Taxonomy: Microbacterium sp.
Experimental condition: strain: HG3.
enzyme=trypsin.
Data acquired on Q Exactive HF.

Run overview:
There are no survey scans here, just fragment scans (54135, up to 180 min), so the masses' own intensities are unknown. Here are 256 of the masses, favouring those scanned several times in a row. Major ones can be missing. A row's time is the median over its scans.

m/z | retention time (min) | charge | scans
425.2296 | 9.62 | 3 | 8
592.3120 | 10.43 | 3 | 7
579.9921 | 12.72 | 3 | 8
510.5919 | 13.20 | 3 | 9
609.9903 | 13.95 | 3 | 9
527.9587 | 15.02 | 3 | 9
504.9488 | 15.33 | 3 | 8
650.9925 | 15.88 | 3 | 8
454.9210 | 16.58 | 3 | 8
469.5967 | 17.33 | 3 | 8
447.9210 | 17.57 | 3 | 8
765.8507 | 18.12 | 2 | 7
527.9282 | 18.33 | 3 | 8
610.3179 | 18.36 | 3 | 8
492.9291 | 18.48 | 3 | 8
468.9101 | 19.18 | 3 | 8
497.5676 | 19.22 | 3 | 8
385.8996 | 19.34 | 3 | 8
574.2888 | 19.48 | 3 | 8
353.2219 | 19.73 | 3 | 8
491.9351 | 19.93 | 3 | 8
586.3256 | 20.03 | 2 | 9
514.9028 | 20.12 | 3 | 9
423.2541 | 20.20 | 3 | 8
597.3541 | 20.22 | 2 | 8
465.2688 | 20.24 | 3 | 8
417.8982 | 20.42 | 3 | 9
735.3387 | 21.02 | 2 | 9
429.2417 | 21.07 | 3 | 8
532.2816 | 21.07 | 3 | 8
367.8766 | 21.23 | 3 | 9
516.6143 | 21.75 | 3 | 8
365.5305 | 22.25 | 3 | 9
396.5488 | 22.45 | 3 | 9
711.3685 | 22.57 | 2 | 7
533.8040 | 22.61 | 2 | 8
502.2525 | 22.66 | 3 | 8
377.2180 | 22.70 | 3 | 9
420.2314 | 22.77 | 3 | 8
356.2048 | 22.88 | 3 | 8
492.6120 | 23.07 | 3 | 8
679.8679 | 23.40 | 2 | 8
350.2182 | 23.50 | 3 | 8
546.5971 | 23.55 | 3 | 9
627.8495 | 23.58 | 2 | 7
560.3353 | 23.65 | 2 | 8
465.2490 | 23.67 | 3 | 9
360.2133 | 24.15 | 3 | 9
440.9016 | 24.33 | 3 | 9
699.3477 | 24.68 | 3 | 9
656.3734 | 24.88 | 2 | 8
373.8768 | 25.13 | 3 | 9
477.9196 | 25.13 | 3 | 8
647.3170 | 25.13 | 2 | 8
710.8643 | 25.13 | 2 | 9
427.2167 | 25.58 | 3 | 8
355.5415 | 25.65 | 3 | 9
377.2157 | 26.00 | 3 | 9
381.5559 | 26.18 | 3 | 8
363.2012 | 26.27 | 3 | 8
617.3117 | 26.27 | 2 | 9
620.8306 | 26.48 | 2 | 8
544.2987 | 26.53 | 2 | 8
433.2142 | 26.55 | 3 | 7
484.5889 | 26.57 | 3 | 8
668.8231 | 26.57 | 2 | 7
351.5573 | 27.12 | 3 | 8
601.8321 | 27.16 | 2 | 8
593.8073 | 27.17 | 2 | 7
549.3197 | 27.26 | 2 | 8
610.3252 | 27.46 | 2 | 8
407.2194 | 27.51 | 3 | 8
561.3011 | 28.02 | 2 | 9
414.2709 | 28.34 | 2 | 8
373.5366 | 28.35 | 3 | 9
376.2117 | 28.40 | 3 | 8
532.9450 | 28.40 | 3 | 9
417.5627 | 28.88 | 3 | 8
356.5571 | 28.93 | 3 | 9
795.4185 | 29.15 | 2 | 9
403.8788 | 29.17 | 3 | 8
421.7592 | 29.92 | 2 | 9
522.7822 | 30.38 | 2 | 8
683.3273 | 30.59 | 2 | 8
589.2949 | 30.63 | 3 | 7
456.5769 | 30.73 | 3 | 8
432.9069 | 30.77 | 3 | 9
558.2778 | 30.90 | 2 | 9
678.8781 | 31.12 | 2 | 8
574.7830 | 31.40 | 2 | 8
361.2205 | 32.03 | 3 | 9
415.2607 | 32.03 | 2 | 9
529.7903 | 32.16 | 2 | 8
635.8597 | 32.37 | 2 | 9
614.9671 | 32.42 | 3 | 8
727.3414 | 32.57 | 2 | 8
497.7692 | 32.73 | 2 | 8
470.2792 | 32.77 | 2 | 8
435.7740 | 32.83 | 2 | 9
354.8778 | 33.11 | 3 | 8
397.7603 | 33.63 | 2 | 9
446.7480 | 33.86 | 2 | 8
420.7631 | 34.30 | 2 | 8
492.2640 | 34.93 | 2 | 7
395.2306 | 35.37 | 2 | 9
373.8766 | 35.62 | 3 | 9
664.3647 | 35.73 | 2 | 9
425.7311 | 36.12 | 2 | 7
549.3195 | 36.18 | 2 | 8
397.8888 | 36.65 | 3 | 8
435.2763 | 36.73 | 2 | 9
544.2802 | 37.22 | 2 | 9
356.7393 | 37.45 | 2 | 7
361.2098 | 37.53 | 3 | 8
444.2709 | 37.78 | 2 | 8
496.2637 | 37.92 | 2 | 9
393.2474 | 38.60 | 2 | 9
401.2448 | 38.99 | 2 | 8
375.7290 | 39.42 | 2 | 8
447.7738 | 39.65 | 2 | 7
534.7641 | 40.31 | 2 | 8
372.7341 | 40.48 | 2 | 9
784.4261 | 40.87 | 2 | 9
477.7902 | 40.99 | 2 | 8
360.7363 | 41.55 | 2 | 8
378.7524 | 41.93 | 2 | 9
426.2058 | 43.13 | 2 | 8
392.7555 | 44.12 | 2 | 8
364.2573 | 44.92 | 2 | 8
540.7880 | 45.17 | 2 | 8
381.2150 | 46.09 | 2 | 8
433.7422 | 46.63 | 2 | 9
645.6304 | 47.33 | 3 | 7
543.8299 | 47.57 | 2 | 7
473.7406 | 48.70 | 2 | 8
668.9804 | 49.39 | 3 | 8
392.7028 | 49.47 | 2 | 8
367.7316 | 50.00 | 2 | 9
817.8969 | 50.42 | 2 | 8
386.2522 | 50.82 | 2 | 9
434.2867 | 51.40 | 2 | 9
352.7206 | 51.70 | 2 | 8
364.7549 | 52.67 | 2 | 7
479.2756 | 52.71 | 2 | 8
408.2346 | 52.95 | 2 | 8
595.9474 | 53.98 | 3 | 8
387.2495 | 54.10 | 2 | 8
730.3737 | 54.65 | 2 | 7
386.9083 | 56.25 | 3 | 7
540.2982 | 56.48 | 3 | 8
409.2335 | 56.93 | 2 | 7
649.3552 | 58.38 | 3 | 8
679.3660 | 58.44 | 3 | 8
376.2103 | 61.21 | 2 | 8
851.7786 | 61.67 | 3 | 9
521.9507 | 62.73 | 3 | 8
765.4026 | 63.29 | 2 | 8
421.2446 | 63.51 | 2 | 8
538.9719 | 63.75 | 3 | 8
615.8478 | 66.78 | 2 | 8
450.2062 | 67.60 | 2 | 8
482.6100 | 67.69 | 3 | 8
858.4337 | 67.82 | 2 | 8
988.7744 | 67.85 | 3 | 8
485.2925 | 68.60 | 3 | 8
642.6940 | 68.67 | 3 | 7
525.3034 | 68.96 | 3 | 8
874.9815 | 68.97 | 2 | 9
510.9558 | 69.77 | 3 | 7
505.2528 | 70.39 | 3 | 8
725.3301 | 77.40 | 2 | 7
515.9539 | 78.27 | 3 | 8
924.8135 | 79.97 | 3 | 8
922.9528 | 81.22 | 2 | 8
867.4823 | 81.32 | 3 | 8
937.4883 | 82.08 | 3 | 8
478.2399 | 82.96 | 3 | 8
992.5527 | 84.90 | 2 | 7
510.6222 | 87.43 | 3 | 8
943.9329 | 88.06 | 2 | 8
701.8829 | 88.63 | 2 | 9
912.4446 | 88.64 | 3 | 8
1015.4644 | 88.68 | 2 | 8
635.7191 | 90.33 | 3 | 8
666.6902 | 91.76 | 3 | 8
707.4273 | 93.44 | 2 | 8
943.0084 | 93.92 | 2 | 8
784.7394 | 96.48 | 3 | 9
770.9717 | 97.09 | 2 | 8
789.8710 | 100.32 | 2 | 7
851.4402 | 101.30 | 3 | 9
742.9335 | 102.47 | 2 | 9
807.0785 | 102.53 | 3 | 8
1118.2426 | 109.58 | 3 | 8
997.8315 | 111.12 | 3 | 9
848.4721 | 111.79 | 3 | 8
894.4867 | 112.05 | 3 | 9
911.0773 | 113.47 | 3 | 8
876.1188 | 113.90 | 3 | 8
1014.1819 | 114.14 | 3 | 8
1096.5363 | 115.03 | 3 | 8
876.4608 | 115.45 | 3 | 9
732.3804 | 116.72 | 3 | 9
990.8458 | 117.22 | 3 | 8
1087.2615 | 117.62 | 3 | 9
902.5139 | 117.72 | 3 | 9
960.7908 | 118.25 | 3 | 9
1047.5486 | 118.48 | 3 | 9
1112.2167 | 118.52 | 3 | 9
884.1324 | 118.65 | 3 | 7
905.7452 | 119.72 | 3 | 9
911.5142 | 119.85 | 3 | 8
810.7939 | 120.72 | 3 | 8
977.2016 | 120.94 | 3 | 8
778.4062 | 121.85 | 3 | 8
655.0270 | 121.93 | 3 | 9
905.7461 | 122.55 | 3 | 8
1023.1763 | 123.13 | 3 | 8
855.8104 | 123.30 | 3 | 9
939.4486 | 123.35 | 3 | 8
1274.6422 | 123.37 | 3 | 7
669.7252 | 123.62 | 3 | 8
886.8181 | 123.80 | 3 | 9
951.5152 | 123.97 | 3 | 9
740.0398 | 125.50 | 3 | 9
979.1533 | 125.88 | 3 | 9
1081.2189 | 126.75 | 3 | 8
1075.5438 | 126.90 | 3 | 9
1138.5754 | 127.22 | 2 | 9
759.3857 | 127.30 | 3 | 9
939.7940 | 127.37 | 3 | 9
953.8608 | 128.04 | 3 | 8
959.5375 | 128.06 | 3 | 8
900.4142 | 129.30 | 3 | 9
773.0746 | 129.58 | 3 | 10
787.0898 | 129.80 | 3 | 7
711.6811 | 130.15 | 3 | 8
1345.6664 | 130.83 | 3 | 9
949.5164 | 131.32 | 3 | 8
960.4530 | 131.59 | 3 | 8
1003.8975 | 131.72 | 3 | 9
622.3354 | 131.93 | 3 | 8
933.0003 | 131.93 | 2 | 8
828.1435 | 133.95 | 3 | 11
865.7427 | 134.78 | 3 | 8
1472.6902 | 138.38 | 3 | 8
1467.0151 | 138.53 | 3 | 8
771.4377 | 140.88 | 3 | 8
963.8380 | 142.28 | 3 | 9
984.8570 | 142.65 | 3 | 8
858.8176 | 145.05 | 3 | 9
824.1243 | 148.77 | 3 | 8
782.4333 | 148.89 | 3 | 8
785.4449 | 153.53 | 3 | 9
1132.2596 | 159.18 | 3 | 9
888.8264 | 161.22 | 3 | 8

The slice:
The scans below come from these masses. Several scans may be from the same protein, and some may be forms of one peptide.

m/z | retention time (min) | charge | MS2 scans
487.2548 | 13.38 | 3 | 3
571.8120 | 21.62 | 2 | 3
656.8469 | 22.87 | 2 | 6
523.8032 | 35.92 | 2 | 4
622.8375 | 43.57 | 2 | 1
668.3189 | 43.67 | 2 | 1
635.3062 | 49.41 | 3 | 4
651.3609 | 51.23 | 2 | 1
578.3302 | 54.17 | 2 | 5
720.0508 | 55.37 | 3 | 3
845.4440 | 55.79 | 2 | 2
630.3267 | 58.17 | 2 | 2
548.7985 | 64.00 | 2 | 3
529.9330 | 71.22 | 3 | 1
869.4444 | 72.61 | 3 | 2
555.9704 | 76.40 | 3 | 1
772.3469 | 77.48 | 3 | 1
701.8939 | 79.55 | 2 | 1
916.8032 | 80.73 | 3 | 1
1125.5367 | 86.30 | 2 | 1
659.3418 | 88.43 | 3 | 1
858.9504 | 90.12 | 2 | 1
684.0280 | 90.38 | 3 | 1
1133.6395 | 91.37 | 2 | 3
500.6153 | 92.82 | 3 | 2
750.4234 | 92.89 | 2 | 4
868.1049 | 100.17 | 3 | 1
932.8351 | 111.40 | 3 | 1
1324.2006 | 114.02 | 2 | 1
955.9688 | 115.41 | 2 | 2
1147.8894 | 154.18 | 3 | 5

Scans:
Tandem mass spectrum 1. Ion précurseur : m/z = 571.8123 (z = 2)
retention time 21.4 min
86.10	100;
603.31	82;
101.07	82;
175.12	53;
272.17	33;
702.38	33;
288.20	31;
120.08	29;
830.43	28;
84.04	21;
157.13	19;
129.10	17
Proposed peptide: LAQQVAEEVR, probable
Assigned peaks: 84.04 Imm-E-H2O | 86.10 Imm-L/I | 101.07 Imm-Q | 157.13 a2 | 175.12 y1 | 603.31 y5 | 702.38 y6 | 830.43 y7

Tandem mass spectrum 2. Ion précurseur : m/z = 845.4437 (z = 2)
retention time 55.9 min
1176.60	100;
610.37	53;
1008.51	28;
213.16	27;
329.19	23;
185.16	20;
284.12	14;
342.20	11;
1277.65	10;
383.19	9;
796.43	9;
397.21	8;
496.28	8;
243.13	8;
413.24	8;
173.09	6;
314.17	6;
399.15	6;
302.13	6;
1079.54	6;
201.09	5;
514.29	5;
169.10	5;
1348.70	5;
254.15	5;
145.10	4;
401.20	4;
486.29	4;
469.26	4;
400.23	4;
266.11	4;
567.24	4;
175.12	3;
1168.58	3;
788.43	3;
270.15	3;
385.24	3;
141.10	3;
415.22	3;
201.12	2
Proposed peptide: VLEATPAPDADPLAPGR, confident
Assigned peaks: 141.10 internal PA-CO | 145.10 internal AT-CO | 169.10 internal PA | 173.09 internal AT | 175.12 y1 | 185.16 a2 | 201.09 internal EA | 213.16 b2 | 243.13 internal LE | 270.15 internal ATP | 284.12 internal APD | 302.13 internal EAT | 314.17 internal LEA | 329.19 y3 | 342.20 b3 | 385.24 a4 | 397.21 internal ADPL | 399.15 internal PDAD | 400.23 y4 | 413.24 b4 | 415.22 internal LEAT | 496.28 b5-H2O | 514.29 b5 | 567.24 internal PAPDAD | 610.37 y6 | 796.43 y8 | 1008.51 y10 | 1079.54 y11 | 1176.60 y12 | 1277.65 y13 | 1348.70 y14

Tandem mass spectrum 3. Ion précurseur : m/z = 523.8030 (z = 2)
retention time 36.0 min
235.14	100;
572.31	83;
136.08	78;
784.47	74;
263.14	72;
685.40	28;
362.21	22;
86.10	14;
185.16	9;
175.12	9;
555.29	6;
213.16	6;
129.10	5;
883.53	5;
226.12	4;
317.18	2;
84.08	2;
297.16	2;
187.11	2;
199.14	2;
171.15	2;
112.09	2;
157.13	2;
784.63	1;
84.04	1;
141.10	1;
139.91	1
Proposed peptide: YVVLPQATR, confident
Assigned peaks: 84.04 Imm-Q-NH3 | 86.10 Imm-L/I | 112.09 Imm-R-NH3 | 136.08 Imm-Y | 171.15 internal VV-CO | 175.12 y1 | 185.16 internal VL-CO | 199.14 internal VV | 213.16 internal VL | 226.12 internal PQ | 235.14 a2 | 263.14 b2 | 297.16 internal PQA | 362.21 b3 | 555.29 y5-NH3 | 572.31 y5 | 685.40 y6 | 784.47 y7 | 883.53 y8

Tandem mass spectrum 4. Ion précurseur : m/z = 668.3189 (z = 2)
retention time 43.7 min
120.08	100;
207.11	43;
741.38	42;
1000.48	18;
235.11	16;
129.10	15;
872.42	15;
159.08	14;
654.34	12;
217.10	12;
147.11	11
Proposed peptide: FSTGAMSYGSISK, confident
Assigned peaks: 120.08 Imm-F | 129.10 y1-H2O | 147.11 y1 | 159.08 internal TG | 207.11 a2 | 217.10 b2-H2O | 235.11 b2 | 654.34 y6 | 741.38 y7 | 872.42 y8 | 1000.48 y10

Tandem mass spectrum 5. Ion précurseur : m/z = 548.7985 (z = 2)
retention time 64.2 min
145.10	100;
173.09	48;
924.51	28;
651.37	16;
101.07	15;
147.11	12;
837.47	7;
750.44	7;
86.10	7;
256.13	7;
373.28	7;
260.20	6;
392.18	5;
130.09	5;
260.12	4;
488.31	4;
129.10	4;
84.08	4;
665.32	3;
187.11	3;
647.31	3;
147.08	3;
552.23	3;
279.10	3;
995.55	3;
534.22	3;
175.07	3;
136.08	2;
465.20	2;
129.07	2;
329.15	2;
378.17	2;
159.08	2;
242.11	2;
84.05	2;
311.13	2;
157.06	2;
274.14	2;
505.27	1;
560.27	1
Proposed peptide: TASSVYDLLK, confident
Assigned peaks: 84.08 Imm-K-NH3 | 86.10 Imm-L/I | 129.10 y1-H2O | 130.09 y1-NH3 | 136.08 Imm-Y | 145.10 a2 | 147.08 internal SS-CO | 147.11 y1 | 157.06 internal SS-H2O | 159.08 internal AS | 173.09 b2 | 175.07 internal SS | 187.11 internal SV | 242.11 b3-H2O | 256.13 internal SSV-H2O | 260.12 b3 | 260.20 y2 | 274.14 internal SSV | 279.10 internal YD | 329.15 b4-H2O | 373.28 y3 | 378.17 internal VYD | 392.18 internal YDL | 465.20 internal SVYD | 488.31 y4 | 505.27 internal YDLL | 651.37 y5 | 750.44 y6 | 837.47 y7 | 924.51 y8 | 995.55 y9

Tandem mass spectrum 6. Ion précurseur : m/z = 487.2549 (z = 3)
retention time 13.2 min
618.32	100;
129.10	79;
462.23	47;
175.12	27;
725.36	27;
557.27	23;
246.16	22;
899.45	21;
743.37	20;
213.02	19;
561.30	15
Proposed peptide: VERGDVSVGVSEAR, confident
Assigned peaks: 175.12 y1 | 246.16 y2 | 462.23 y4 | 557.27 b5 | 561.30 y5 | 618.32 y6 | 725.36 b7-H2O | 743.37 b7 | 899.45 b9

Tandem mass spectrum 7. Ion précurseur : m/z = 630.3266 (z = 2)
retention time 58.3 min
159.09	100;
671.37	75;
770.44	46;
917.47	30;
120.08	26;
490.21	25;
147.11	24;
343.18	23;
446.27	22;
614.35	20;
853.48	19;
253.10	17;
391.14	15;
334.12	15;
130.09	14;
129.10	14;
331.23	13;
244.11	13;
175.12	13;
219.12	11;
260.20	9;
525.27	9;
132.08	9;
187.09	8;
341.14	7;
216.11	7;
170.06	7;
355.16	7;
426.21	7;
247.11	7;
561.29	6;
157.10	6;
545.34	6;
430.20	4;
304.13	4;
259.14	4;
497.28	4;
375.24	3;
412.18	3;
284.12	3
Proposed peptide: VGWM(+15.99)VGPADAIK, confident
Assigned peaks: 129.10 a2 | 130.09 y1-NH3 | 147.11 y1 | 157.10 b2 | 159.09 Imm-W | 216.11 internal GW-CO | 219.12 internal M(+15.99)V-CO | 244.11 internal GW | 247.11 internal M(+15.99)V | 260.20 y2 | 284.12 internal PAD | 304.13 internal M(+15.99)VG | 331.23 y3 | 334.12 internal WM(+15.99) | 341.14 internal GPAD | 343.18 b3 | 355.16 internal PADA | 391.14 internal GWM(+15.99) | 426.21 b4-CH4SO | 490.21 b4 | 614.35 y6 | 671.37 y7 | 770.44 y8 | 853.48 y9-CH4SO | 917.47 y9

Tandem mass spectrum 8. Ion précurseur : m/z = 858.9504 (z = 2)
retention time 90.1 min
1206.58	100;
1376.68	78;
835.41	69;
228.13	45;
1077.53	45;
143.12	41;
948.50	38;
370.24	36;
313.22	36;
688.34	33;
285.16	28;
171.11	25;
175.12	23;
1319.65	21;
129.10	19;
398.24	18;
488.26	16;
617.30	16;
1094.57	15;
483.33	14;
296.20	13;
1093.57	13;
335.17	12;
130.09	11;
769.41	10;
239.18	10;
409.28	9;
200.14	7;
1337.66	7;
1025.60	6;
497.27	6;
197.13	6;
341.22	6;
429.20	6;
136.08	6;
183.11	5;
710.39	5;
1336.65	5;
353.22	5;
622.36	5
Proposed peptide: LGGIGIEEIFAENQAR, confident
Assigned peaks: 143.12 a2 | 171.11 b2 | 175.12 y1 | 200.14 a3 | 228.13 b3 | 285.16 internal GGIG | 313.22 a4 | 341.22 b4 | 370.24 a5 | 398.24 b5 | 429.20 internal GIEE | 488.26 y4 | 617.30 y5 | 622.36 b7-H2O | 688.34 y6 | 769.41 b8 | 835.41 y7 | 948.50 y8 | 1077.53 y9 | 1206.58 y10 | 1319.65 y11 | 1376.68 y12
Probably mixed in: SKGITPGIATVLVGADPASQLYVGMK [z=3] - 335.17 y3 | 710.39 y6 | 1025.60 b11 | 1093.57 y10

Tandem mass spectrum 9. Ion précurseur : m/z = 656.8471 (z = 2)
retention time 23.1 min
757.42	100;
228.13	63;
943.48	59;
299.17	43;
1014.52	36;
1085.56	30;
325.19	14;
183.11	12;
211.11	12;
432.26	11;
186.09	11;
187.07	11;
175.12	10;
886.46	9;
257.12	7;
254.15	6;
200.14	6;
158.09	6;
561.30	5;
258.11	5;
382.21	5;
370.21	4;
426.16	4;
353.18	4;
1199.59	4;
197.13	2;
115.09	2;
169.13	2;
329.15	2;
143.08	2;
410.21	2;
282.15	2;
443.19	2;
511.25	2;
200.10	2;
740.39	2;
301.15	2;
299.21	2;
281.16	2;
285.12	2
Proposed peptide: LNAAGEPVEGTVR, confident
Assigned peaks: 115.09 internal AA-CO | 143.08 internal AA | 158.09 y1-NH3 | 169.13 internal PV-CO | 175.12 y1 | 186.09 internal NA | 187.07 internal GE | 197.13 internal PV | 200.10 internal AAG | 200.14 a2 | 211.11 b2-NH3 | 228.13 b2 | 257.12 internal NAA | 258.11 internal AGE | 281.16 b3-H2O | 282.15 b3-NH3 | 299.17 b3 | 329.15 internal AAGE | 353.18 b4-NH3 | 370.21 b4 | 410.21 b5-NH3 | 432.26 y4 | 561.30 y5 | 740.39 y7-NH3 | 757.42 y7 | 886.46 y8 | 943.48 y9 | 1014.52 y10 | 1085.56 y11 | 1199.59 y12

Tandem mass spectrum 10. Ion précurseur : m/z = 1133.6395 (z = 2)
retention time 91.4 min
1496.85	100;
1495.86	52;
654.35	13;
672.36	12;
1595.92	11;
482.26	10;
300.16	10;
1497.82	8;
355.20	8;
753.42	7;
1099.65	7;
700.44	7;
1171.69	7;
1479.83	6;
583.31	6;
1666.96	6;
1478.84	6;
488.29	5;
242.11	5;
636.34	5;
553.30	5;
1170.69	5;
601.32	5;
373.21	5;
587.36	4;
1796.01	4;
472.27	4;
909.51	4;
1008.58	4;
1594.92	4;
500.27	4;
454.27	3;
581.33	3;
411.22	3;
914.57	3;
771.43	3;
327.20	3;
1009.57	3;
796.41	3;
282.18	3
Proposed peptide: ATSIVEAVPEVAGQTILVNGVAK, confident
Assigned peaks: 242.11 b3-H2O | 300.16 internal VEA | 327.20 internal LVN | 355.20 b4-H2O | 373.21 b4 | 454.27 b5-H2O | 472.27 b5 | 488.29 y5 | 583.31 b6-H2O | 587.36 y6 | 601.32 b6 | 654.35 b7-H2O | 672.36 b7 | 700.44 y7 | 753.42 b8-H2O | 771.43 b8 | 914.57 y9 | 1099.65 y11 | 1170.69 y12 | 1171.69 y12 M+1 | 1478.84 y15-NH3 | 1479.83 y15-NH3 M+1 | 1495.86 y15 | 1594.92 y16

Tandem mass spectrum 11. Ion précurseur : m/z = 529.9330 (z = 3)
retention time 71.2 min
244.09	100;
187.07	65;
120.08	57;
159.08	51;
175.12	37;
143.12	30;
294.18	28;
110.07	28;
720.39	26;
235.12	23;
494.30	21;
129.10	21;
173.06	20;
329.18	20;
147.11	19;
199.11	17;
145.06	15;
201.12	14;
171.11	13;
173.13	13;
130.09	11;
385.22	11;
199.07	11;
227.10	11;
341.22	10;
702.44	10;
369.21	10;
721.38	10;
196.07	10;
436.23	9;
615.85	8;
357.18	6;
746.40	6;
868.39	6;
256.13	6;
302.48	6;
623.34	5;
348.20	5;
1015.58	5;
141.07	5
Proposed peptide: DGSPHLFNPETVFK, probable
Assigned peaks: 110.07 Imm-H | 120.08 Imm-F | 129.10 y1-H2O | 130.09 y1-NH3 | 145.06 a2 | 147.11 y1 | 173.06 b2 | 294.18 y2 | 348.20 internal PHL | 494.30 y4 | 623.34 y5 | 720.39 y6 | 868.39 b8

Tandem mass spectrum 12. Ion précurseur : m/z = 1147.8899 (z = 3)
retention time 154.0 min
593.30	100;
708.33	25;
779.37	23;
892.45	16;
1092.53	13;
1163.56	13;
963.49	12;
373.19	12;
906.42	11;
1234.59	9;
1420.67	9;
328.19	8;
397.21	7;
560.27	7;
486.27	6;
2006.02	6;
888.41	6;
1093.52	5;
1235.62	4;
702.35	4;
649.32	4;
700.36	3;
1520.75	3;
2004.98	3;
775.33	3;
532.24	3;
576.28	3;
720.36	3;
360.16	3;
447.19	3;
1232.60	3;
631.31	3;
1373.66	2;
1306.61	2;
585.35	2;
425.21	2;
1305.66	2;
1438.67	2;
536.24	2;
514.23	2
Proposed peptide: DVISYAAGEPDFATPQFIVDAAAEALADPASYR, confident
Assigned peaks: 328.19 b3 | 360.16 internal PDF | 373.19 internal PQF | 397.21 b4-H2O | 425.21 y3 | 486.27 internal PQFI | 532.24 internal PDFAT | 560.27 b5-H2O | 576.28 y5-NH3 | 593.30 y5 | 631.31 b6-H2O | 649.32 b6 | 700.36 internal PQFIVD | 702.35 b7-H2O | 708.33 y6 | 720.36 b7 | 779.37 y7 | 888.41 b9-H2O | 892.45 y8 | 906.42 b9 | 963.49 y9 | 1092.53 y10 | 1163.56 y11 | 1234.59 y12 | 1305.66 y13 | 1420.67 y14 | 2004.98 y19

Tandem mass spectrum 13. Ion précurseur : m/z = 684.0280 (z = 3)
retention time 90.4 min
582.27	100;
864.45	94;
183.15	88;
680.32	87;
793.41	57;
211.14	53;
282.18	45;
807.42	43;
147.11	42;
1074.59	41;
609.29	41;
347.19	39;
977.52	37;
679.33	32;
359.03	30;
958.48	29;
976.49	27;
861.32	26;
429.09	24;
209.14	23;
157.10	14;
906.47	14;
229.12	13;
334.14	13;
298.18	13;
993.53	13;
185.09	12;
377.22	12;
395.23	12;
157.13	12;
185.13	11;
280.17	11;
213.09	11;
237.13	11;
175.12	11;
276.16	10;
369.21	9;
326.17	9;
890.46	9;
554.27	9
Proposed peptide: PEFHAPPISPLAIAFDAEK, confident
Assigned peaks: 147.11 y1 | 157.10 internal SP-CO | 157.13 internal LA-CO | 183.15 internal PI-CO | 185.09 internal SP | 185.13 internal LA | 211.14 internal PI | 276.16 y2 | 280.17 internal PIS-H2O | 282.18 internal PLA | 298.18 internal PIS | 334.14 internal AFD | 347.19 y3 | 369.21 internal SPLA | 395.23 internal PPIS | 554.27 a5 | 582.27 b5 | 609.29 y5 | 679.33 b6 | 680.32 y6 | 793.41 y7 | 864.45 y8 | 958.48 b9-H2O | 976.49 b9 | 977.52 y9 | 1074.59 y10

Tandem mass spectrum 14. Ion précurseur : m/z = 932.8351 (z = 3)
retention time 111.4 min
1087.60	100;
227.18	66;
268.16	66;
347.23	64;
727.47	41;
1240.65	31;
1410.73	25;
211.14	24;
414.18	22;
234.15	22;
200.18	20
Proposed peptide: ILLTPMGQTGVEPLGAMGSDTPIAVLSK, possible
Assigned peaks: 211.14 internal PL | 227.18 b2 | 234.15 y2 | 268.16 internal PLG | 347.23 y3 | 414.18 internal PMGQ | 727.47 y7 | 1087.60 y11 | 1240.65 b12

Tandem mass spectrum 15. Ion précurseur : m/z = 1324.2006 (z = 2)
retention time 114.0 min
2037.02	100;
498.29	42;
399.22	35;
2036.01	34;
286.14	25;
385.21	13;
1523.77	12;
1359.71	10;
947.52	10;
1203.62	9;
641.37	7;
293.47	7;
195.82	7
Proposed peptide: GDLIVIPTDTVYGVAADAFSPAAVQR with an M+1 precursor, probable
Assigned peaks: 286.14 b3 | 399.22 b4 | 498.29 b5 | 641.37 y6 | 1203.62 y12 | 1359.71 y14 | 2036.01 y20 | 2037.02 y20 M+1

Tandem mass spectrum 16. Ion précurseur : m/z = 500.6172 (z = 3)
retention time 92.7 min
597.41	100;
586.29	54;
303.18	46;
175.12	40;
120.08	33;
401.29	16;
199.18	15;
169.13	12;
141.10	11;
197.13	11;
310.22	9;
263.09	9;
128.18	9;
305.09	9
Proposed peptide: SGC(+57.02)FVAPAIPVLLR, probable
Assigned peaks: 120.08 Imm-F | 169.13 internal PV-CO | 175.12 y1 | 197.13 internal PV | 305.09 b3 | 310.22 internal IPV | 401.29 y3 | 597.41 y5

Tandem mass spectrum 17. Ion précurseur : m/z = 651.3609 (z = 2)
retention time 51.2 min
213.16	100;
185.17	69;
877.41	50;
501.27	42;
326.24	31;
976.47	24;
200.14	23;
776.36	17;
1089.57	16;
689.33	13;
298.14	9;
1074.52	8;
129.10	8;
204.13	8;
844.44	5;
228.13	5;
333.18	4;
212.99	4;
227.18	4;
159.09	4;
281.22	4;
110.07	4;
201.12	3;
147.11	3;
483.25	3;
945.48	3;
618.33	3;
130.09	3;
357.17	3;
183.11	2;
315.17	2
Proposed peptide: VLLVTSGMPAEGK, confident
Assigned peaks: 129.10 y1-H2O | 130.09 y1-NH3 | 147.11 y1 | 183.11 internal VT-H2O | 185.17 a2 | 201.12 internal VT | 204.13 y2 | 213.16 b2 | 227.18 internal LL | 298.14 internal PAE | 315.17 y3-H2O | 326.24 b3 | 333.18 y3 | 483.25 y5-H2O | 501.27 y5 | 689.33 y7 | 776.36 y8 | 877.41 y9 | 976.47 y10 | 1089.57 y11

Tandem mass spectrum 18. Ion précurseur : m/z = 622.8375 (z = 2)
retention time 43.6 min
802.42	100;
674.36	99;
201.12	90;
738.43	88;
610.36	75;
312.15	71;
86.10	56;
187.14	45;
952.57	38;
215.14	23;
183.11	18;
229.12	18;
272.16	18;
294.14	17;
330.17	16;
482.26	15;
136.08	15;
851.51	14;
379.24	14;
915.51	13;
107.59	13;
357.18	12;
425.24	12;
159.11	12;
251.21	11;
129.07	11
Proposed peptide: EVTLGAPVVM(+15.99)GR, probable
Assigned peaks: 86.10 Imm-L/I | 129.07 internal GA | 187.14 internal TL-CO | 201.12 a2 | 215.14 internal TL | 229.12 b2 | 272.16 internal TLG | 312.15 b3-H2O | 330.17 b3 | 425.24 b4-H2O | 482.26 b5-H2O | 610.36 y6-CH4SO | 674.36 y6 | 738.43 y8-CH4SO | 802.42 y8 | 851.51 y9-CH4SO | 915.51 y9

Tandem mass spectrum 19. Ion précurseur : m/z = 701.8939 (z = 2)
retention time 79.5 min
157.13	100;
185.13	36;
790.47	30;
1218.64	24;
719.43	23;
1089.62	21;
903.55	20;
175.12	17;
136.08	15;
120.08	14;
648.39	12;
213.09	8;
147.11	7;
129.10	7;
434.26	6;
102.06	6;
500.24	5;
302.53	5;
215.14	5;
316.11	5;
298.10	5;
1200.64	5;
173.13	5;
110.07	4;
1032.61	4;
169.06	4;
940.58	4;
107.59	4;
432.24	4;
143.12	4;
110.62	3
Proposed peptide: AIEGELAATISSIK, confident
Assigned peaks: 102.06 Imm-E | 129.10 y1-H2O | 147.11 y1 | 157.13 a2 | 185.13 b2 | 215.14 internal TI | 298.10 internal EGE-H2O | 316.11 internal EGE | 434.26 y4 | 500.24 b5 | 648.39 y6 | 719.43 y7 | 790.47 y8 | 903.55 y9 | 1032.61 y10 | 1089.62 y11 | 1200.64 y12-H2O | 1218.64 y12

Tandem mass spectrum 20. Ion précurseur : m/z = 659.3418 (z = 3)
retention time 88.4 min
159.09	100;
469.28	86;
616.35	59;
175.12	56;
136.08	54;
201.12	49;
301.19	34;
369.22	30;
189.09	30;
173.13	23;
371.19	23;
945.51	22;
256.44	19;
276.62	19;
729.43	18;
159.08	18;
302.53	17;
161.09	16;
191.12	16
Proposed peptide: STVTVTGAQWDTLFPAGPK, probable
Assigned peaks: 159.08 internal TG | 159.09 Imm-W | 161.09 a2 | 173.13 internal TV-CO | 189.09 b2 | 201.12 internal TV | 301.19 y3 | 371.19 b4-H2O | 469.28 y5 | 616.35 y6 | 729.43 y7 | 945.51 y9

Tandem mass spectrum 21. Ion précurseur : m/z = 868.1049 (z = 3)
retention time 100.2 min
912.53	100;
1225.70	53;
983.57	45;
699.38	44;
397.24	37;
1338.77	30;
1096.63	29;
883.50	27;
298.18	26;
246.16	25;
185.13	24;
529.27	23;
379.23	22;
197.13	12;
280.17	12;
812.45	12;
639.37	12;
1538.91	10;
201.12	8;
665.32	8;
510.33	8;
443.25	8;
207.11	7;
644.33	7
Proposed peptide: AYSLQEEGLDTVDANLALGLPADAR, possible
Assigned peaks: 207.11 a2 | 246.16 y2 | 529.27 y5 | 699.38 y7 | 812.45 y8 | 883.50 y9

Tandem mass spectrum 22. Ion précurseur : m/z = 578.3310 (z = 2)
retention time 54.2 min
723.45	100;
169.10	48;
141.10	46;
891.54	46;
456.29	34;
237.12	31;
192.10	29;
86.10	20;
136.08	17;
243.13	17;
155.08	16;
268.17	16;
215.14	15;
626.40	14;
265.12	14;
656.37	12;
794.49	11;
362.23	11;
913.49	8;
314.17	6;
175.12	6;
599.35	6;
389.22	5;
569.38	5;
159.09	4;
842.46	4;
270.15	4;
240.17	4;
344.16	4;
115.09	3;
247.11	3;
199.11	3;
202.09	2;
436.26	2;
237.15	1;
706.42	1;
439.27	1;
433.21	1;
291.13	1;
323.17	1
Proposed peptide: YTPAPGLPALR, confident
Assigned peaks: 86.10 Imm-L/I | 136.08 Imm-Y | 141.10 internal PA-CO | 155.08 internal PG | 169.10 internal PA | 175.12 y1 | 199.11 internal TP | 237.12 a2 | 247.11 b2-H2O | 265.12 b2 | 268.17 internal PGL | 270.15 internal TPA | 323.17 internal PAPG | 344.16 b3-H2O | 362.23 y7²⁺ | 433.21 b4 | 436.26 internal PAPGL | 439.27 y4-NH3 | 456.29 y4 | 569.38 y5 | 626.40 y6 | 706.42 y7-NH3 | 723.45 y7 | 794.49 y8 | 891.54 y9
Probably mixed in: IEAWGPLGQGK [z=2] - 243.13 b2 | 314.17 b3 | 389.22 y4 | 599.35 y6 | 656.37 y7 | 842.46 y8 | 913.49 y9

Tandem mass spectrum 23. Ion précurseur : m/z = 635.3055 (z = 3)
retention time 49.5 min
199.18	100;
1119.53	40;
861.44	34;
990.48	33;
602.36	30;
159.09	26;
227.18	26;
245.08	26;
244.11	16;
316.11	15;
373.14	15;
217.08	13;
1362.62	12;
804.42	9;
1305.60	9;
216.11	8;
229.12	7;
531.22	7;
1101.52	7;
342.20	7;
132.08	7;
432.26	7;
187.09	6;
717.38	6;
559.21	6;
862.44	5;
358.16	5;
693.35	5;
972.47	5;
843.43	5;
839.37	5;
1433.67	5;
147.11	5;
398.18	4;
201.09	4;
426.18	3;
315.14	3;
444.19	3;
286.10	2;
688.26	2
Proposed peptide: LLDEAGWEEGSDGIREK, confident
Assigned peaks: 147.11 y1 | 159.09 Imm-W | 199.18 a2 | 201.09 internal EA | 216.11 internal GW-CO | 217.08 internal DE-CO | 227.18 b2 | 229.12 internal LD | 244.11 internal GW | 245.08 internal DE | 315.14 internal AGW | 316.11 internal DEA | 342.20 b3 | 358.16 internal LDE | 373.14 internal DEAG | 432.26 y3 | 444.19 internal EAGW | 602.36 y5 | 804.42 y7 | 839.37 y15²⁺ | 843.43 y8-H2O | 861.44 y8 | 972.47 y9-H2O | 990.48 y9 | 1101.52 y10-H2O | 1119.53 y10 | 1305.60 y11 | 1362.62 y12 | 1433.67 y13

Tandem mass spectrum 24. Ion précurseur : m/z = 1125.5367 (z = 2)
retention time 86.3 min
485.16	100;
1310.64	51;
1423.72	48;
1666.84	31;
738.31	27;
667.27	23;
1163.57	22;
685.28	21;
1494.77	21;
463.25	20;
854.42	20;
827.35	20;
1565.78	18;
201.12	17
Proposed peptide: AN(-17.03)GSGDVTAALFTAHYVETGSAK, unlikely
Assigned peaks: 201.12 y2-NH3 | 463.25 y5 | 485.16 b6 | 667.27 b8-H2O | 685.28 b8 | 738.31 b9-H2O | 827.35 b10 | 854.42 y8 | 1163.57 y11 | 1310.64 y12 | 1423.72 y13 | 1494.77 y14 | 1565.78 y15 | 1666.84 y16

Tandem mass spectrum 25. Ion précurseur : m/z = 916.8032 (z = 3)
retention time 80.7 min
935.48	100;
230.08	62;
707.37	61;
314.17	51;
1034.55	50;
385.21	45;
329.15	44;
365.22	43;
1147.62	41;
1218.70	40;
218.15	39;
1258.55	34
Proposed peptide: IAEAVKSEQAEDISDKVLDGVADFAK, probable
Assigned peaks: 218.15 y2 | 314.17 b3 | 329.15 internal EQA | 365.22 y3 | 385.21 b4 | 707.37 y7 | 935.48 y9 | 1034.55 y10

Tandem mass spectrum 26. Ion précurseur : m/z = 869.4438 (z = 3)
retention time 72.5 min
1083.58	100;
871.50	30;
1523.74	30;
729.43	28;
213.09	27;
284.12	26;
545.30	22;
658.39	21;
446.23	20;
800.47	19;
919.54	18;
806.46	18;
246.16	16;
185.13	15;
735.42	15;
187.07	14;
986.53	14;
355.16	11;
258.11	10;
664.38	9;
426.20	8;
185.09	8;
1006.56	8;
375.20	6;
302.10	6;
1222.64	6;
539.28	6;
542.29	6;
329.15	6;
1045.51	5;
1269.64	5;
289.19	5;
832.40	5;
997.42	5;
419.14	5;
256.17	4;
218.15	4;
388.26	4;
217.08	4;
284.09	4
Proposed peptide: LAASLAHAALSSEDGEPDAAALVAEAR, confident
Assigned peaks: 185.09 internal PD-CO | 185.13 b2 | 187.07 internal GE | 213.09 internal PD | 217.08 internal SE | 246.16 y2 | 256.17 b3 | 258.11 internal DAA | 284.09 internal EDG-H2O | 284.12 internal GEP | 302.10 internal EDG | 329.15 internal DAAA | 355.16 internal PDAA | 375.20 y3 | 419.14 internal SSED | 426.20 internal PDAAA | 446.23 y4 | 539.28 internal PDAAAL | 542.29 y11²⁺ | 545.30 y5 | 658.39 y6 | 664.38 b7 | 729.43 y7 | 735.42 b8 | 800.47 y8 | 806.46 b9 | 871.50 y9 | 919.54 b10 | 986.53 y10 | 1006.56 b11 | 1083.58 y11 | 1222.64 b13 | 1269.64 y13 | 1523.74 b16

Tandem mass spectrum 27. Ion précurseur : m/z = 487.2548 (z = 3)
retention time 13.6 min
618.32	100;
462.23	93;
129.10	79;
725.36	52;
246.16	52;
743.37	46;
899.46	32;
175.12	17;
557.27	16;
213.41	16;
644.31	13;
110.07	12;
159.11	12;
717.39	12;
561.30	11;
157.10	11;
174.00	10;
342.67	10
Same precursor as scan 6 and at about the same time. The peaks in common include that scan's b5, b7, b9, y1, y2, y4, y5 and y6.
Proposed peptide: VERGDVSVGVSEAR, confident
Assigned peaks: 129.10 internal VG-CO | 157.10 internal VG | 175.12 y1 | 246.16 y2 | 462.23 y4 | 557.27 b5 | 561.30 y5 | 618.32 y6 | 717.39 y7 | 725.36 b7-H2O | 743.37 b7 | 899.46 b9

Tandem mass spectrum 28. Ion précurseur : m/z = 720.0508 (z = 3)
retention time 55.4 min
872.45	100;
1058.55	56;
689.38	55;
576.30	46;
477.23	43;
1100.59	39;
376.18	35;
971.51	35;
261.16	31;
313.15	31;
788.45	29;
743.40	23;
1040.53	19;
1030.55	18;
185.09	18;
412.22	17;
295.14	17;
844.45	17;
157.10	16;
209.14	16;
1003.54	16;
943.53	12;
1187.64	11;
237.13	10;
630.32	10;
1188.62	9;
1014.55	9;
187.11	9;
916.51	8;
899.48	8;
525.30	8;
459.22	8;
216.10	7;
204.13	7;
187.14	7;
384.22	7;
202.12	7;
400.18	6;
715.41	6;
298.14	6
Proposed peptide: TLRDSGLEVSPSQVIVTN(+0.98)GGK, confident
Assigned peaks: 157.10 internal SP-CO | 185.09 internal SP | 187.11 y2-NH3 | 187.14 a2 | 204.13 y2 | 216.10 internal SQ | 261.16 y3 | 295.14 internal PSQ-H2O | 313.15 internal PSQ | 376.18 y4 | 400.18 internal SPSQ | 412.22 internal PSQV | 459.22 y5-H2O | 477.23 y5 | 525.30 internal PSQVI | 576.30 y6 | 630.32 b6 | 689.38 y7 | 715.41 a7 | 743.40 b7 | 788.45 y8 | 844.45 a8 | 872.45 b8 | 899.48 y9-NH3 | 916.51 y9 | 943.53 a9 | 971.51 b9 | 1003.54 y10 | 1030.55 a10 | 1040.53 b10-H2O | 1058.55 b10 | 1100.59 y11

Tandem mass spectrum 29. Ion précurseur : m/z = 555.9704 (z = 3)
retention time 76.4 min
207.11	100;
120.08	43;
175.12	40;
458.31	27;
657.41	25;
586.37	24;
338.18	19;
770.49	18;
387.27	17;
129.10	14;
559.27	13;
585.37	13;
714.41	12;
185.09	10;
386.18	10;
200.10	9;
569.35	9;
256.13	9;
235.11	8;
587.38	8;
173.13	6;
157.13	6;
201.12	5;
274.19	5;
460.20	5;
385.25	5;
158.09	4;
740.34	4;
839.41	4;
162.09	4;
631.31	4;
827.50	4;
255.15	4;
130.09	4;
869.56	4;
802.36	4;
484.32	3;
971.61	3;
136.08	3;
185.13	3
Proposed peptide: THFPEQVLETVIPR, confident
Assigned peaks: 120.08 Imm-F | 158.09 y1-NH3 | 175.12 y1 | 255.15 y2-NH3 | 385.25 y3 | 386.18 b3 | 484.32 y4 | 585.37 y5 | 714.41 y6 | 740.34 b6 | 827.50 y7 | 839.41 b7

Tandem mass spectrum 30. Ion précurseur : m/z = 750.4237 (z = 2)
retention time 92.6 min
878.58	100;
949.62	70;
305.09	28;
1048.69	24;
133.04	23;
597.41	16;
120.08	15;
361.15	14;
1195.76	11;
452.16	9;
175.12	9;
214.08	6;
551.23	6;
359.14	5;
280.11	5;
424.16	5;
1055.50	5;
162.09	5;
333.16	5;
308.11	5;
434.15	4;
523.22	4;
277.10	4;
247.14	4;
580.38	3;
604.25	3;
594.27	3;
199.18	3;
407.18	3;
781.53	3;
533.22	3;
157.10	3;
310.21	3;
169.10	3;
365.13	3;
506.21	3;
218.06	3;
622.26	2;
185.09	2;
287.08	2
The same neutral mass as scan 16, in a different charge state and at about the same time. The peaks in common include that scan's b3, y1 and y5.
Proposed peptide: SGC(+57.02)FVAPAIPVLLR, confident
Assigned peaks: 120.08 Imm-F | 133.04 Imm-C(cam) | 169.10 internal AP | 175.12 y1 | 218.06 internal GC(+57.02) | 247.14 internal FV | 277.10 a3 | 280.11 internal C(+57.02)F-CO | 287.08 b3-H2O | 305.09 b3 | 308.11 internal C(+57.02)F | 310.21 internal IPV | 365.13 internal GC(+57.02)F | 424.16 a4 | 434.15 b4-H2O | 452.16 b4 | 533.22 b5-H2O | 551.23 b5 | 580.38 y5-NH3 | 594.27 a6 | 597.41 y5 | 604.25 b6-H2O | 622.26 b6 | 781.53 y7 | 878.58 y8 | 949.62 y9 | 1048.69 y10 | 1195.76 y11

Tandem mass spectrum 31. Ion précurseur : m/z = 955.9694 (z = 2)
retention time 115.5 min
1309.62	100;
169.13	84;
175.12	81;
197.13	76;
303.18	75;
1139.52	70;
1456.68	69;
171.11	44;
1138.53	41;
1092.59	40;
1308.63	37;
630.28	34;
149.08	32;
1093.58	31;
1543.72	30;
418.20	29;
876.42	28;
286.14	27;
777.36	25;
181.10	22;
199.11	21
Proposed peptide: LGPTSFGIFDVFPDDAGR, confident
Assigned peaks: 171.11 b2 | 175.12 y1 | 286.14 internal PTS | 303.18 y3 | 418.20 y4 | 630.28 y6 | 777.36 y7 | 876.42 y8 | 1138.53 y10 | 1308.63 y12

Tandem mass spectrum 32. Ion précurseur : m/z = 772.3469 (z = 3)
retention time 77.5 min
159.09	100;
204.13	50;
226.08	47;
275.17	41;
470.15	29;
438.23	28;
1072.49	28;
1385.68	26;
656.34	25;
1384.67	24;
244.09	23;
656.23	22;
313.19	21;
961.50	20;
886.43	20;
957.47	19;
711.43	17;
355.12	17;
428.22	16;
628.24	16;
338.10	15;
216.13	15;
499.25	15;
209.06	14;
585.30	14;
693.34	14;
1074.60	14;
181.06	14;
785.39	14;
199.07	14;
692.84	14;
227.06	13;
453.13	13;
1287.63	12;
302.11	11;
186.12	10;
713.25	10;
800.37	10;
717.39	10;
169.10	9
Proposed peptide: ENEDWWAPSKDATEAFYAGK, confident
Assigned peaks: 159.09 Imm-W | 169.10 internal AP | 186.12 y2-H2O | 204.13 y2 | 216.13 internal SK | 226.08 b2-H2O | 227.06 b2-NH3 | 244.09 b2 | 275.17 y3 | 302.11 internal DW | 313.19 internal PSK | 355.12 b3-H2O | 428.22 internal PSKD | 438.23 y4 | 470.15 b4-H2O | 499.25 internal PSKDA | 585.30 y5 | 656.23 b5-H2O | 656.34 y6 | 692.84 y13²⁺ | 693.34 y13²⁺ M+1 | 785.39 y7 | 886.43 y8 | 957.47 y9 | 1072.49 y10 | 1287.63 y12 | 1384.67 y13 | 1385.68 y13 M+1

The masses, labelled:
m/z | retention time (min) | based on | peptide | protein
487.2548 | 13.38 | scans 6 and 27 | VERGDVSVGVSEAR | -
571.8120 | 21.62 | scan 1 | LAQQVAEEVR | Chromosome partitioning protein (A0A4Y4B102)
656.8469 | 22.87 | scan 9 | LNAAGEPVEGTVR | -
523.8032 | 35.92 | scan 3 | YVVLPQATR | Amino acid ABC transporter permease (A0ACD4B9R8)
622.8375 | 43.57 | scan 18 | EVTLGAPVVM(+15.99)GR | -
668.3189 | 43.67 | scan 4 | FSTGAMSYGSISK | a variant or close relative of Glutamate synthase (A0A4Y4B5C8)
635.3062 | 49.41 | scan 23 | LLDEAGWEEGSDGIREK | -
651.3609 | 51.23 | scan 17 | VLLVTSGMPAEGK | -
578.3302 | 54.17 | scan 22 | YTPAPGLPALR | Aminotransferase (A0AAJ5SKU3)
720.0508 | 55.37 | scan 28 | TLRDSGLEVSPSQVIVTN(+0.98)GGK | Aminotransferase (A0AAJ5SKU3)
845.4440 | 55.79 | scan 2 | VLEATPAPDADPLAPGR | -
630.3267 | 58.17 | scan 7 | VGWM(+15.99)VGPADAIK | Aminotransferase (A0AAJ5SKU3)
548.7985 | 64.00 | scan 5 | TASSVYDLLK | pdxY
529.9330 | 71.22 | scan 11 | DGSPHLFNPETVFK | Glutamate synthase (A0A4Y4B5C8)
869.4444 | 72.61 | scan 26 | LAASLAHAALSSEDGEPDAAALVAEAR | -
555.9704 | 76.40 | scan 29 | THFPEQVLETVIPR | Chromosome partitioning protein (A0A4Y4B102)
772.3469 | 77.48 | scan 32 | ENEDWWAPSKDATEAFYAGK | -
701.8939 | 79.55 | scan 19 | AIEGELAATISSIK | fliF
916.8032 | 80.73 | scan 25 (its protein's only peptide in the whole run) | IAEAVKSEQAEDISDKVLDGVADFAK | Antitoxin (A0A4Y4B5B5) (rests on one peptide)
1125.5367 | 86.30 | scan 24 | AN(-17.03)GSGDVTAALFTAHYVETGSAK (only a guess) | pdxY, if the peptide is right
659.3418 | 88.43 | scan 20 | STVTVTGAQWDTLFPAGPK | -
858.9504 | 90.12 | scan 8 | LGGIGIEEIFAENQAR | Glutamate synthase (A0A4Y4B5C8)
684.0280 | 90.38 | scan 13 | PEFHAPPISPLAIAFDAEK | -
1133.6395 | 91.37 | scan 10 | ATSIVEAVPEVAGQTILVNGVAK | Aminotransferase (A0AAJ5SKU3)
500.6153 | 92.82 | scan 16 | SGC(+57.02)FVAPAIPVLLR | pdxY
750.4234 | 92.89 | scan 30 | SGC(+57.02)FVAPAIPVLLR | pdxY
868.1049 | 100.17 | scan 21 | AYSLQEEGLDTVDANLALGLPADAR (uncertain) | Bifunctional 3,4-dihydroxy-2-butanone-4-phosphate synthase/GTP cyclohydrolase II (A0ACD4B2Z0), if the peptide is right
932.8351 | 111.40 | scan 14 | ILLTPMGQTGVEPLGAMGSDTPIAVLSK (uncertain) | Glutamate synthase (A0A4Y4B5C8), if the peptide is right
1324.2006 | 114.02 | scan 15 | GDLIVIPTDTVYGVAADAFSPAAVQR with an M+1 precursor | L-threonylcarbamoyladenylate synthase (A0AAD3X636)
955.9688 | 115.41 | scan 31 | LGPTSFGIFDVFPDDAGR | -
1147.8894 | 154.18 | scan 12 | DVISYAAGEPDFATPQFIVDAAAEALADPASYR | Aminotransferase (A0AAJ5SKU3)

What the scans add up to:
- Scans 1 and 29: 2 peptides of Chromosome partitioning protein (MLI01_01710, A0A4Y4B102, Microbacterium maritypicum). These scans cover residues 240-263 of its 308 residues.
- Scans 4, 8 and 11: 3 peptides of Glutamate synthase (MLI01_18760, A0A4Y4B5C8, Microbacterium maritypicum) or of its close relatives. Scan 14 may belong here too.
- Scans 5, 16 and 30: 2 peptides of pyridoxal kinase (pdxY, A0AAJ6ARE8, Microbacterium maritypicum). These scans cover residues 118-131 and 242-251 of its 283 residues. Scan 24 may belong here too.
- Scans 7, 10, 12, 22 and 28: 5 peptides of Aminotransferase (PWF71_13545, A0AAJ5SKU3, Microbacterium maritypicum). These scans cover residues 35-78, 85-105, 220-242 and 251-262 of its 399 residues.